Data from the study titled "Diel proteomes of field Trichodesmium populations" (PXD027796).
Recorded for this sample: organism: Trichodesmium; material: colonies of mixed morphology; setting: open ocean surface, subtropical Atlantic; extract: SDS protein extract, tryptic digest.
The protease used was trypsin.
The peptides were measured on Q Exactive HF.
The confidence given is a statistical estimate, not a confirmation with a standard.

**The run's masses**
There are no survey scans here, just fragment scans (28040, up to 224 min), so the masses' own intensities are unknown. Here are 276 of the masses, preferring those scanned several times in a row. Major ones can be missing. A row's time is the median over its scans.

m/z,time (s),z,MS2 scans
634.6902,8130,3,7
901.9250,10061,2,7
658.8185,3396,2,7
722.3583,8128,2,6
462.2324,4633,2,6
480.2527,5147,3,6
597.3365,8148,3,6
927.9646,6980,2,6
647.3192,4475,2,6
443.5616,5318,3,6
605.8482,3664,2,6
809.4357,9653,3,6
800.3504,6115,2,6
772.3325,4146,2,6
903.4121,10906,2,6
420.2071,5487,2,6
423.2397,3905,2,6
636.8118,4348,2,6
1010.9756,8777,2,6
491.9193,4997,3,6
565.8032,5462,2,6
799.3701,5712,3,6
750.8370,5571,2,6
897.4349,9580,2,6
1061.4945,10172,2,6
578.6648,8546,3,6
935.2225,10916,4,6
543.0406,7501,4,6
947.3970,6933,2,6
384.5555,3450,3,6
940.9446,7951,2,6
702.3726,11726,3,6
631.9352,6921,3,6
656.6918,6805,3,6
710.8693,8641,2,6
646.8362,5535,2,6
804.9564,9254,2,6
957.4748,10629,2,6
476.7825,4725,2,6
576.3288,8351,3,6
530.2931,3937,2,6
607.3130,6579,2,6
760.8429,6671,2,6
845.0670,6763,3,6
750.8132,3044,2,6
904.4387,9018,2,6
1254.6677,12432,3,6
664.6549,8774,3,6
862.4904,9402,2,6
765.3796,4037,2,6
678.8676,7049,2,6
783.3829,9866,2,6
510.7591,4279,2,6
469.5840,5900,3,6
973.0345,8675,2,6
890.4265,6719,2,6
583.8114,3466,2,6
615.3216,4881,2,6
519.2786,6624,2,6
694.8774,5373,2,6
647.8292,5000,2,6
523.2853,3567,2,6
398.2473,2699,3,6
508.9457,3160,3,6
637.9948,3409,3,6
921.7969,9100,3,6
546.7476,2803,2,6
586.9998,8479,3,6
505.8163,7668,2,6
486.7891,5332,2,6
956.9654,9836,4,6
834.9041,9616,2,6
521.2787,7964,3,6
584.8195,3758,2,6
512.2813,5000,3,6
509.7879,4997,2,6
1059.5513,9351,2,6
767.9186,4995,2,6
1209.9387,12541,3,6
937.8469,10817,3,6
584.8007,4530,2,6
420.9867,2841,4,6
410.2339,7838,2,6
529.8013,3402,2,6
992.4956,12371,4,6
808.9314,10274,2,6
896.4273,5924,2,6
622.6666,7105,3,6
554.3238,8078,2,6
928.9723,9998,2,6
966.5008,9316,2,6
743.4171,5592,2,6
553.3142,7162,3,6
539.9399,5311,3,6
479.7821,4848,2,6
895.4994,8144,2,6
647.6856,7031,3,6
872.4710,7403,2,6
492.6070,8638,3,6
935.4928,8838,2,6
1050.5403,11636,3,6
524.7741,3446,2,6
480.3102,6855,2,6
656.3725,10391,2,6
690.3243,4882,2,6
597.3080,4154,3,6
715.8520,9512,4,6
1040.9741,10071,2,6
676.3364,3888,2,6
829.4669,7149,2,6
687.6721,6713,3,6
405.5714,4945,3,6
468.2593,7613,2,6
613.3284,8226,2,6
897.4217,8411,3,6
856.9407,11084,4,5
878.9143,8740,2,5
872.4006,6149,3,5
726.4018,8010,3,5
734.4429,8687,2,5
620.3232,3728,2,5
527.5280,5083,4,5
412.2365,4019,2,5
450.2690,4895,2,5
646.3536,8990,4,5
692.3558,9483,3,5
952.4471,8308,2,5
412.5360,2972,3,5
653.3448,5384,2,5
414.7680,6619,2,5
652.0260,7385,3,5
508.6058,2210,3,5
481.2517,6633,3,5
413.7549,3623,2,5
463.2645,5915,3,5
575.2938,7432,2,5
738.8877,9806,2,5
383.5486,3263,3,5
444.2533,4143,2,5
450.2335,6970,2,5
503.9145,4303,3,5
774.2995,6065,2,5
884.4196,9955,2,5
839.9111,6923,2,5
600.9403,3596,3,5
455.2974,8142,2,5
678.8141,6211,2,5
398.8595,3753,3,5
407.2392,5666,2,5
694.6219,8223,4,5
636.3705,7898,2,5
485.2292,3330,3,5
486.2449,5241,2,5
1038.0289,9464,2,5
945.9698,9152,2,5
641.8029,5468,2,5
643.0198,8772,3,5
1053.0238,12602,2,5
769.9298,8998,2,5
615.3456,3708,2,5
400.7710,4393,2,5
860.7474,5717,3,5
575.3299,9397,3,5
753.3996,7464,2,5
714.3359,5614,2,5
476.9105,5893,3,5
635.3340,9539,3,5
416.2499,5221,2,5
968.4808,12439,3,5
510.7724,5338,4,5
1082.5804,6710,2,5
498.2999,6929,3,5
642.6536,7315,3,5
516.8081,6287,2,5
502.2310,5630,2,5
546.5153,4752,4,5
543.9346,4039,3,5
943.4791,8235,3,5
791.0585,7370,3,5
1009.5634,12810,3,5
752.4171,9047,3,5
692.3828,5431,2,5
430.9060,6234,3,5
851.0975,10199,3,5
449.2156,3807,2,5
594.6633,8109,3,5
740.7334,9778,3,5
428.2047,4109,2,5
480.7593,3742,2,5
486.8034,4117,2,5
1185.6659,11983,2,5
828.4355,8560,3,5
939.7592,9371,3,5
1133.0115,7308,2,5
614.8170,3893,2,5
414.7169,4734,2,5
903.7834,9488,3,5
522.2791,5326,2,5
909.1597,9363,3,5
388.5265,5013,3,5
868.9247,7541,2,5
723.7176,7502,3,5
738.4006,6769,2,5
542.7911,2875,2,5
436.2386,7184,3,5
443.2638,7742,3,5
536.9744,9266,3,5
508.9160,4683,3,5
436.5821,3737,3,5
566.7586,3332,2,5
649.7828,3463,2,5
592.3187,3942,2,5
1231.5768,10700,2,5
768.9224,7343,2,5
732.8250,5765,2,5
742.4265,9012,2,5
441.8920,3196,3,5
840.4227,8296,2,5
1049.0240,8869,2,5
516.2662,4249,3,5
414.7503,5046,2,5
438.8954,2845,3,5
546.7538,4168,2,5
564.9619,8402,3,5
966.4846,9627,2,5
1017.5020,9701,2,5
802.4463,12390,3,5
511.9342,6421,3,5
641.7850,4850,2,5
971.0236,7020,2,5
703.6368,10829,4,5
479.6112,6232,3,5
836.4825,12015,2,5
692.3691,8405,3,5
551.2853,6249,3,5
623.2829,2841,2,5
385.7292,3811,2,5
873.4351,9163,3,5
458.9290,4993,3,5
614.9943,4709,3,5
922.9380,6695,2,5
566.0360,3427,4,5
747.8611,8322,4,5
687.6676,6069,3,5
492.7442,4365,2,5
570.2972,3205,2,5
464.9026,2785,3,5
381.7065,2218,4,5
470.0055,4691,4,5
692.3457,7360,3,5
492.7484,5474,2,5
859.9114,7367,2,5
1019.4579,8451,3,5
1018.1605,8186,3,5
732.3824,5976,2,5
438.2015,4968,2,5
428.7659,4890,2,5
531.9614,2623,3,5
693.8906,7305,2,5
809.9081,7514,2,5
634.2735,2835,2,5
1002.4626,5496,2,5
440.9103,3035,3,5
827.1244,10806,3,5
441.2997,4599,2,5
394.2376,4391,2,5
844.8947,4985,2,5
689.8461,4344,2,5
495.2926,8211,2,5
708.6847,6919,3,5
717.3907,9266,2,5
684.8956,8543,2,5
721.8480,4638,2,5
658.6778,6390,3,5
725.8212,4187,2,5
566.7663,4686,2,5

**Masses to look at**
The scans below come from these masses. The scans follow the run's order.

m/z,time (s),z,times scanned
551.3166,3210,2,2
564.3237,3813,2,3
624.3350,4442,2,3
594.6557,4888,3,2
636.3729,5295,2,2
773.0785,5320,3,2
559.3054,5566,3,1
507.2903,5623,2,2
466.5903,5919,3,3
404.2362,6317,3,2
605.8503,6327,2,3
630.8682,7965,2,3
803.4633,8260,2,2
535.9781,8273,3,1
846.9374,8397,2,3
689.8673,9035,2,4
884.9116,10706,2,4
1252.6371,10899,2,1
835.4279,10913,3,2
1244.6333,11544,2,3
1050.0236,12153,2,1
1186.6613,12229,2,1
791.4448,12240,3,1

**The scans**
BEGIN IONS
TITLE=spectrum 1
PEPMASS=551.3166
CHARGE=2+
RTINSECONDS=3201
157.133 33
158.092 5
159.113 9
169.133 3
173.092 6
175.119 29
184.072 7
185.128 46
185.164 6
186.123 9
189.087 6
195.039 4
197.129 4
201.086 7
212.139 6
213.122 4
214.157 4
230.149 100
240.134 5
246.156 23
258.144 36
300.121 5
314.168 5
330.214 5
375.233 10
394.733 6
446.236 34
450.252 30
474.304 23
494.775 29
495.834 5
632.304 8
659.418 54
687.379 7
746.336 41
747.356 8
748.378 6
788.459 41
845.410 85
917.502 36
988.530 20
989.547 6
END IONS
Ranking: {"LAEEGKVSIR": "90%"}
Assigned peaks:
mz,ion
175.119,y1
375.233,y3
474.304,y4
659.418,y6
330.214,y6++
788.459,y7
394.733,y7++
917.502,y8
988.530,y9
494.775,y9++
185.128,b2
314.168,b3
158.092,y1-NH3
450.252,y8-H2O++
157.133,a2
173.092,AE-CO internal
186.123,GK internal
201.086,AE internal

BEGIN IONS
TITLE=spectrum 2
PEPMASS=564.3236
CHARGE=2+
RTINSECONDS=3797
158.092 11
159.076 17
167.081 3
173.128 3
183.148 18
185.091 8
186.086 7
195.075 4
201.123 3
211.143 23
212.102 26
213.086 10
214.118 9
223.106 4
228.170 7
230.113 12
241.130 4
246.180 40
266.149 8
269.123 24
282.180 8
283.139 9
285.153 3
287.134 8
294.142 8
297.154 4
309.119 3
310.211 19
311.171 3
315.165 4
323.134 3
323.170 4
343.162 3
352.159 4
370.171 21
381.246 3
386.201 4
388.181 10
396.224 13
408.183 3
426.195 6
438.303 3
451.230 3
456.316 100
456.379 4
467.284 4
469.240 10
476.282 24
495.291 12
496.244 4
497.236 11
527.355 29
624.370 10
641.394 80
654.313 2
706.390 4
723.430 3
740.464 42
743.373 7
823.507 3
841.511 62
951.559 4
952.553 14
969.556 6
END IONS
Ranking: {"GTQTVNAPLVK": "75%"}
Assigned peaks:
mz,ion
246.180,y2
456.316,y4
527.355,y5
641.394,y6
740.464,y7
841.511,y8
159.076,b2
287.134,b3
388.181,b4
228.170,y2-H2O
438.303,y4-H2O
624.370,y6-NH3
823.507,y8-H2O
951.559,y9-H2O
476.282,y9-H2O++
269.123,b3-H2O
370.171,b4-H2O
469.240,b5-H2O
654.313,b7-H2O
158.092,NA-CO internal
173.128,TV-CO internal
183.148,PL-CO internal
186.086,NA internal
201.123,TV internal
211.143,PL internal
212.102,TQ-H2O internal
214.118,VN internal
230.113,TQ internal
282.180,APL internal
283.139,NAP internal
285.153,VNA internal
297.154,TVN-H2O internal
310.211,PLV internal
315.165,TVN internal
381.246,APLV internal
386.201,TVNA internal
396.224,NAPL internal

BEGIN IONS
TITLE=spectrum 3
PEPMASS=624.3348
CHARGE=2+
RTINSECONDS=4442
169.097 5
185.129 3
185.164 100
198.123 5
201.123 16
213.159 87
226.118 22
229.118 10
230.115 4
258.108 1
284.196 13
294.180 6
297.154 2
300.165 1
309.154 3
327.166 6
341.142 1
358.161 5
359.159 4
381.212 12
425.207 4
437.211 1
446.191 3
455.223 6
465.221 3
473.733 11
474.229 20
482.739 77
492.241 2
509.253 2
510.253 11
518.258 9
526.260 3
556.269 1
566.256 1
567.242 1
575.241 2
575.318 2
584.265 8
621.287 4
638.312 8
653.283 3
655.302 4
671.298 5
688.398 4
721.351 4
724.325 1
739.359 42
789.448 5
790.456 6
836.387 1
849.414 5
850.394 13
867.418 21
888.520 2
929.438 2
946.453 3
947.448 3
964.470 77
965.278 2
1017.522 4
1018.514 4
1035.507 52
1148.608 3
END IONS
Ranking: {"VIAPQTQESFK": "99%"}
Assigned peaks:
mz,ion
294.180,y2
381.212,y3
510.253,y4
638.312,y5
739.359,y6
867.418,y7
964.470,y8
482.739,y8++
1035.507,y9
518.258,y9++
213.159,b2
284.196,b3
492.241,y4-H2O
621.287,y5-NH3
721.351,y6-H2O
849.414,y7-H2O
850.394,y7-NH3
425.207,y7-H2O++
946.453,y8-H2O
947.448,y8-NH3
473.733,y8-H2O++
474.229,y8-NH3++
509.253,y9-H2O++
185.164,a2
169.097,AP internal
185.129,IA internal
198.123,PQ-CO internal
226.118,PQ internal
230.115,QT internal
258.108,QE internal
297.154,APQ internal
309.154,PQT-H2O internal
327.166,PQT internal
455.223,PQTQ internal
584.265,PQTQE internal
671.298,PQTQES internal

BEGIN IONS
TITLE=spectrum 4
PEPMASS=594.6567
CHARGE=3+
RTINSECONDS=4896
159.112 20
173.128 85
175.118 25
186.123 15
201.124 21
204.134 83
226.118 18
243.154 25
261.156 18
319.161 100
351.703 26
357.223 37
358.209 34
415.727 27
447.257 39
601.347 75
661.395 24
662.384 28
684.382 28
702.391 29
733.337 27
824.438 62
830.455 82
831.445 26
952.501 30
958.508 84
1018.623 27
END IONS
Ranking: {"TVRPFTQQYTLKN(deam)GK": "98%"}
Assigned peaks:
mz,ion
204.134,y2
319.161,y3
447.257,y4
661.395,y6
824.438,y7
952.501,y8
201.124,b2
357.223,b3
601.347,b5
702.391,b6
351.703,b6++
830.455,b7
415.727,b7++
958.508,b8
186.123,y2-H2O
684.382,b6-H2O
173.128,a2

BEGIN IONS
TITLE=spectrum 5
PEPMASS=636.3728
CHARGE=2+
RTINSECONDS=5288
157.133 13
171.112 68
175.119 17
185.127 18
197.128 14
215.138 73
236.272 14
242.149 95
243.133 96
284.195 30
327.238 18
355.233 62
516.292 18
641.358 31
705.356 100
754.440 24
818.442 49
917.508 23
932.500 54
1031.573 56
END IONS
Ranking: {"AVALVIPEM(ox)KGK": "35%"}
Assigned peaks:
mz,ion
705.356,y6
818.442,y7
917.508,y8
171.112,b2
242.149,b3
355.233,b4
641.358,y6-CH4SO
754.440,y7-CH4SO
327.238,a4
157.133,AL-CO internal
185.127,AL internal
284.195,VAL internal

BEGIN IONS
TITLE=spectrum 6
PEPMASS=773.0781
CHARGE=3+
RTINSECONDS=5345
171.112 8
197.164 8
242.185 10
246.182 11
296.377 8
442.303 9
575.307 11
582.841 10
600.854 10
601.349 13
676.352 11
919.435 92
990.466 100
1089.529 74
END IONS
Ranking: none found

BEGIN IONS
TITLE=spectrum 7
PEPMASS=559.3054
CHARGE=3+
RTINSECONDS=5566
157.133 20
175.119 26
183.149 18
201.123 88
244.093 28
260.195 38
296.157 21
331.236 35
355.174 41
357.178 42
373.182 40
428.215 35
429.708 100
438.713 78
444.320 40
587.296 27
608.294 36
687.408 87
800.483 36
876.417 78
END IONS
Ranking: {"ESRPYKDINELAIK": "90%"}
Assigned peaks:
mz,ion
260.195,y2
331.236,y3
444.320,y4
687.408,y6
800.483,y7
373.182,b3
876.417,b7
438.713,b7++
355.174,b3-H2O
429.708,b7-H2O++
608.294,b10-NH3++
244.093,NE internal
357.178,INE internal
428.215,NELA internal

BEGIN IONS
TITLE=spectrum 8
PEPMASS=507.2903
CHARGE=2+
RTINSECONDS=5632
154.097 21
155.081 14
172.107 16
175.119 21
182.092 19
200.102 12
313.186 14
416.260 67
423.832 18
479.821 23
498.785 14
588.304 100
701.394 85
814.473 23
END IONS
Ranking: {"AQLELGQVR": "60%"}
Assigned peaks:
mz,ion
175.119,y1
701.394,y6
814.473,y7
200.102,b2
313.186,b3
182.092,b2-H2O
172.107,a2
498.785,prec-NH3++

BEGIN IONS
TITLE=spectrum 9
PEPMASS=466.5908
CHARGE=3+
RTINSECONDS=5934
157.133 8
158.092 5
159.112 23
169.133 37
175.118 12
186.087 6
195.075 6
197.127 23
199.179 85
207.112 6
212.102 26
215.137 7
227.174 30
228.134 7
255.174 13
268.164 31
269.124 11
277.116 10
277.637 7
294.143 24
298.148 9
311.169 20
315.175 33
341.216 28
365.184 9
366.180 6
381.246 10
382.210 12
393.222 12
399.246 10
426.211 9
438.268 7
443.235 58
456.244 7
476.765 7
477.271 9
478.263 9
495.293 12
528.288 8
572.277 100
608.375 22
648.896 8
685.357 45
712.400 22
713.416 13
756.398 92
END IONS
Ranking: no peptide assigned

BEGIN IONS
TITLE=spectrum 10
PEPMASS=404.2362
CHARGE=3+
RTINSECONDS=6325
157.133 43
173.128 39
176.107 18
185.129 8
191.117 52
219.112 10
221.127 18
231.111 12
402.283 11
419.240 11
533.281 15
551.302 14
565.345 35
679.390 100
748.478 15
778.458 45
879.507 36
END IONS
Ranking: {"LAFTVNYVRK": "99%"}
Assigned peaks:
mz,ion
402.283,y3
565.345,y4
679.390,y5
778.458,y6
879.507,y7
185.129,b2
157.133,a2
191.117,AF-CO internal
219.112,AF internal
419.240,YVR internal
533.281,NYVR internal

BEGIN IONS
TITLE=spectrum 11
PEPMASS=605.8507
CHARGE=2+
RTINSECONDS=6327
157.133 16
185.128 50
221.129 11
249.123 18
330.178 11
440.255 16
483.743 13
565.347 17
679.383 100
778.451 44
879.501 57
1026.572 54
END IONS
Same neutral mass as scan 10, in a different charge state and at about the same time. Shared peaks include scan 10's b2, y4, y5, y6 and y7.
Ranking: {"LAFTVNYVRK": "99%"}
Assigned peaks:
mz,ion
565.347,y4
679.383,y5
778.451,y6
879.501,y7
440.255,y7++
1026.572,y8
185.128,b2
157.133,a2
221.129,FT-CO internal
249.123,FT internal

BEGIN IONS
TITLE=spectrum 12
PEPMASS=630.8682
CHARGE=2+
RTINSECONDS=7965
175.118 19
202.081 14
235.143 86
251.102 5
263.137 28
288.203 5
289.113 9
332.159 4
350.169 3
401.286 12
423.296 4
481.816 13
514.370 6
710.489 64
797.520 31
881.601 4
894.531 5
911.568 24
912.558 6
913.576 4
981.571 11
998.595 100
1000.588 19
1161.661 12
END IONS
Ranking: unknown

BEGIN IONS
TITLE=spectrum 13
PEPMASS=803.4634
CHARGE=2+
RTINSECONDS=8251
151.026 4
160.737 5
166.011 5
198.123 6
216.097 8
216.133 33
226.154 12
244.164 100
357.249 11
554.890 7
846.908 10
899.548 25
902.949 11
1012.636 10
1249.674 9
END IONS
Ranking: {"SKTNYLTQSLLLPK": "90%"}
Assigned peaks:
mz,ion
244.164,y2
357.249,y3
899.548,y8
1012.636,y9
216.133,b2
1249.674,b11
226.154,y2-H2O
198.123,b2-H2O
216.097,TN internal

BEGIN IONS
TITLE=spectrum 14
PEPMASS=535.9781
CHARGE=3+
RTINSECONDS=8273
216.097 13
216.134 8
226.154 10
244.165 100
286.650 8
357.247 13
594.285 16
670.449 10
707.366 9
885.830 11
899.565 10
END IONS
Same neutral mass as scan 13, in a different charge state and at about the same time. Shared peaks include scan 13's b2, y2, y3 and y8.
Ranking: {"SKTNYLTQSLLLPK": "90%"}
Assigned peaks:
mz,ion
244.165,y2
357.247,y3
670.449,y6
899.565,y8
216.134,b2
594.285,b5
707.366,b6
226.154,y2-H2O
216.097,TN internal

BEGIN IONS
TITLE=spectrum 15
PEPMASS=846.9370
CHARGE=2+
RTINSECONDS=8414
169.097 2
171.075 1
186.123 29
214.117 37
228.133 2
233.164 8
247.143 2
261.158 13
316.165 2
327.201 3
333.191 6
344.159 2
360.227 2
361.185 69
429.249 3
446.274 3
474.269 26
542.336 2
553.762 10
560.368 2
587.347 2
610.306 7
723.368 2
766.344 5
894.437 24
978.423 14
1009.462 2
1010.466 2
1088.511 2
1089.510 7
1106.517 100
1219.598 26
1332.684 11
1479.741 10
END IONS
Ranking: {"NVFLLPDGNGEFSRK": "99%"}
Assigned peaks:
mz,ion
723.368,y6
894.437,y8
1009.462,y9
1106.517,y10
553.762,y10++
1219.598,y11
610.306,y11++
1332.684,y12
1479.741,y13
214.117,b2
361.185,b3
474.269,b4
587.347,b5
1088.511,y10-H2O
344.159,b3-NH3
186.123,a2
333.191,a3
446.274,a4
233.164,FL-CO internal
247.143,VF internal
261.158,FL internal
360.227,VFL internal
1010.466,y9 isotope

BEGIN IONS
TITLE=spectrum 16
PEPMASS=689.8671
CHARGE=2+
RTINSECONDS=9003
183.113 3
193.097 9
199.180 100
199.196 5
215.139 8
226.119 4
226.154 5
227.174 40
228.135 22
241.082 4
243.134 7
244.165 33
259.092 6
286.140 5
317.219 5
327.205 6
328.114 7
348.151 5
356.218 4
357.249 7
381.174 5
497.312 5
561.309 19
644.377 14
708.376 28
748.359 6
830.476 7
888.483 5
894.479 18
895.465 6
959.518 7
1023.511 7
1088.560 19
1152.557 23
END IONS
Ranking: {"IIEEAVFGM(diox)LPK": "35%"}
Assigned peaks:
mz,ion
244.165,y2
357.249,y3
894.479,y8
1023.511,y9
1152.557,y10
227.174,b2
356.218,b3
226.154,y2-H2O
199.180,a2
215.139,IE-CO internal
241.082,EE-H2O internal
243.134,IE internal
259.092,EE internal

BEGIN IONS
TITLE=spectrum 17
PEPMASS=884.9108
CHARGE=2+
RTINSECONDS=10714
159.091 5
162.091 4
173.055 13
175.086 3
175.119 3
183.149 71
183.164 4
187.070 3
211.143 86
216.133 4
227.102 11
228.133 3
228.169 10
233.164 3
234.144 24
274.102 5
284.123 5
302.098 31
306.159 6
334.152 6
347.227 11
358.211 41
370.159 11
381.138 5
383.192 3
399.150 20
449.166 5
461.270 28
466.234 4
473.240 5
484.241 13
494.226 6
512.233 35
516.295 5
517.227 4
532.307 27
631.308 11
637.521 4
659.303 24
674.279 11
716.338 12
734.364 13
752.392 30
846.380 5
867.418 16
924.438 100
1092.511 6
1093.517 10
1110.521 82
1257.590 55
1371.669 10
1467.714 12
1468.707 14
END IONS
Ranking: {"DGEPLFWGDGYANLSK": "99%"}
Assigned peaks:
mz,ion
234.144,y2
347.227,y3
461.270,y4
532.307,y5
752.392,y7
867.418,y8
924.438,y9
1110.521,y10
1257.590,y11
1467.714,y13
734.364,y13++
173.055,b2
302.098,b3
399.150,b4
512.233,b5
659.303,b6
216.133,y2-H2O
1092.511,y10-H2O
381.138,b4-H2O
494.226,b5-H2O
274.102,a3
484.241,a5
631.308,a6
183.149,PL-CO internal
187.070,GE internal
211.143,PL internal
227.102,EP internal
228.133,NL internal
284.123,GEP internal
306.159,FW-CO internal
334.152,FW internal
358.211,PLF internal
716.338,PLFWGD internal
159.091,immonium W
1468.707,y13 isotope

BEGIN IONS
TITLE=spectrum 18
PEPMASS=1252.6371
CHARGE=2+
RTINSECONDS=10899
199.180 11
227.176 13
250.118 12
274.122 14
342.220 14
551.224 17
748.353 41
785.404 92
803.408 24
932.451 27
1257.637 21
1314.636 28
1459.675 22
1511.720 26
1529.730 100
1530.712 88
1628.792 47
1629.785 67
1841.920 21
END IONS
Ranking: {"LINYC(cam)LVVGGTGPLDEW(ox)GIAGQR": "35%"}
Assigned peaks:
mz,ion
803.408,y7
932.451,y8
1257.637,y11
1314.636,y12
1529.730,y15
1628.792,y16
227.176,b2
1511.720,y15-H2O
199.180,a2
274.122,C(cam)L internal
551.224,INYC(cam) internal
1629.785,y16 isotope

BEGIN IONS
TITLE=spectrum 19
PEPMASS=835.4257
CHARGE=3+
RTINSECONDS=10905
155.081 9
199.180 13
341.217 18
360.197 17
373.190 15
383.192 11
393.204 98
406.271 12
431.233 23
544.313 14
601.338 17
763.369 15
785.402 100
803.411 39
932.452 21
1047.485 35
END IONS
Ranking: {"LINYC(cam)LVVGGTGPLDEW(ox)GIAGQR": "40%"}
Assigned peaks:
mz,ion
360.197,y3
431.233,y4
544.313,y5
601.338,y6
803.411,y7
932.452,y8
1047.485,y9
341.217,b3
199.180,a2
155.081,GP internal
373.190,C(cam)LV internal
383.192,GPLD internal

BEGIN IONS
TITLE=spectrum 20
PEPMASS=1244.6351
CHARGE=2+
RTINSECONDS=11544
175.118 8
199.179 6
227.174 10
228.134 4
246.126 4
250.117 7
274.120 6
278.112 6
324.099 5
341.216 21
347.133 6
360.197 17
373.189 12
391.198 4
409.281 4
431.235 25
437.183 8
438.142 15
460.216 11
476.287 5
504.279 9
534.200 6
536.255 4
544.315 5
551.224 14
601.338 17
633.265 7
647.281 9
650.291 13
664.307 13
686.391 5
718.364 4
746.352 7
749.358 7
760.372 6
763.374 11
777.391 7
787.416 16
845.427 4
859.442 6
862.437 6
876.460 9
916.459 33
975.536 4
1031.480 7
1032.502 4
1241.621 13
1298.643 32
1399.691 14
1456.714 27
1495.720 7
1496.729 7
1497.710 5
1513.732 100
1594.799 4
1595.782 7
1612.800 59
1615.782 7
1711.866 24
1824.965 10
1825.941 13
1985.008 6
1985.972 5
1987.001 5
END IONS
Ranking: {"LINYC(cam)LVVGGTGPLDEWGIAGQR": "99%"}
Assigned peaks:
mz,ion
175.118,y1
360.197,y3
431.235,y4
544.315,y5
601.338,y6
787.416,y7
916.459,y8
1031.480,y9
1241.621,y11
1298.643,y12
1399.691,y13
1456.714,y14
1513.732,y15
1612.800,y16
1711.866,y17
1824.965,y18
227.174,b2
341.216,b3
504.279,b4
664.307,b5
777.391,b6
876.460,b7
975.536,b8
1495.720,y15-H2O
1594.799,y16-H2O
1595.782,y16-NH3
647.281,b5-NH3
760.372,b6-NH3
859.442,b7-NH3
199.179,a2
476.287,a4
228.134,IN internal
246.126,C(cam)L-CO internal
250.117,NY-CO internal
274.120,C(cam)L internal
278.112,NY internal
324.099,YC(cam) internal
373.189,C(cam)LV internal
391.198,INY internal
437.183,YC(cam)L internal
438.142,NYC(cam) internal
536.255,YC(cam)LV internal
551.224,INYC(cam) internal
1496.729,y15-H2O isotope

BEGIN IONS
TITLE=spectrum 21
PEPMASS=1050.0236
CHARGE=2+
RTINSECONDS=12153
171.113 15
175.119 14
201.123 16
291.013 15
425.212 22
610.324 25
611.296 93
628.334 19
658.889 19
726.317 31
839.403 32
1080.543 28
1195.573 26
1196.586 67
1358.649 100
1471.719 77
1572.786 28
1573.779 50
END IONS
Ranking: {"IGIGDATLYDQILDW(ox)SFR": "50%"}
Assigned peaks:
mz,ion
175.119,y1
611.296,y4
726.317,y5
839.403,y6
1080.543,y8
1195.573,y9
1358.649,y10
1471.719,y11
1572.786,y12
171.113,b2
628.334,b7
610.324,b7-H2O
1573.779,y12 isotope

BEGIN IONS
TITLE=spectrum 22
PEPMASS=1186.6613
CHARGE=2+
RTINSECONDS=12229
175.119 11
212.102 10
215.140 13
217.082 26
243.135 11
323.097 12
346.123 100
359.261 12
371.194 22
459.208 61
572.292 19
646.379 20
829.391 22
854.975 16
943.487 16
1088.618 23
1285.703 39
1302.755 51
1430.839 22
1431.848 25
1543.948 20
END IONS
Ranking: no confident match

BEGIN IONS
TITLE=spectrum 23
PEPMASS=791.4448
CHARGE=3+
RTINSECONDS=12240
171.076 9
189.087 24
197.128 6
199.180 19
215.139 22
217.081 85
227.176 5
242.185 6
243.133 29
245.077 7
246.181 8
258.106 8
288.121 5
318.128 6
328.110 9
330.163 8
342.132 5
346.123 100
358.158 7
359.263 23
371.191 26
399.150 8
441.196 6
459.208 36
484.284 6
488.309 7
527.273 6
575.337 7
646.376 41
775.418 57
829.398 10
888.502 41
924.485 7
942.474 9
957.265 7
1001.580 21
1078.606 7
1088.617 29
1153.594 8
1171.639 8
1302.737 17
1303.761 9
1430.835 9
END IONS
Ranking: {"TDEILEQLK(me)SLSLLEASELVK": "55%"}
Assigned peaks:
mz,ion
246.181,y2
359.263,y3
488.309,y4
575.337,y5
646.376,y6
775.418,y7
888.502,y8
1001.580,y9
1088.617,y10
1430.835,y13
217.081,b2
346.123,b3
459.208,b4
829.398,b7
942.474,b8
328.110,b3-H2O
441.196,b4-H2O
189.087,a2
318.128,a3
199.180,IL-CO internal
215.139,EI-CO internal
227.176,IL internal
243.133,EI internal
245.077,DE internal
258.106,EQ internal
330.163,SEL internal
358.158,DEI internal
371.191,LEQ internal

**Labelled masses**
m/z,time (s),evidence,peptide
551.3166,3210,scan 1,LAEEGKVSIR
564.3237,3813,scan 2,GTQTVNAPLVK (uncertain)
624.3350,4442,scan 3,VIAPQTQESFK
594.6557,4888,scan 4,TVRPFTQQYTLKN(deam)GK
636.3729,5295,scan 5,AVALVIPEM(ox)KGK (only a guess)
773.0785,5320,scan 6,unknown
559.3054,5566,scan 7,ESRPYKDINELAIK
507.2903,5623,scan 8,AQLELGQVR (uncertain)
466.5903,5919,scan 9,unknown
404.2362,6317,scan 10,LAFTVNYVRK
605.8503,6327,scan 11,LAFTVNYVRK
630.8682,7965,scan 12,unknown
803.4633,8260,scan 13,SKTNYLTQSLLLPK
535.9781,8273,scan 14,SKTNYLTQSLLLPK
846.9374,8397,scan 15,NVFLLPDGNGEFSRK
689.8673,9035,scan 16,IIEEAVFGM(diox)LPK (only a guess)
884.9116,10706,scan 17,DGEPLFWGDGYANLSK
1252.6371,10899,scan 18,LINYC(cam)LVVGGTGPLDEW(ox)GIAGQR (only a guess)
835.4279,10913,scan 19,LINYC(cam)LVVGGTGPLDEW(ox)GIAGQR (only a guess)
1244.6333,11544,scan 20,LINYC(cam)LVVGGTGPLDEWGIAGQR
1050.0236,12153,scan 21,IGIGDATLYDQILDW(ox)SFR (uncertain)
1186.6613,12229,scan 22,unknown
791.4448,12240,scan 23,TDEILEQLK(me)SLSLLEASELVK (uncertain)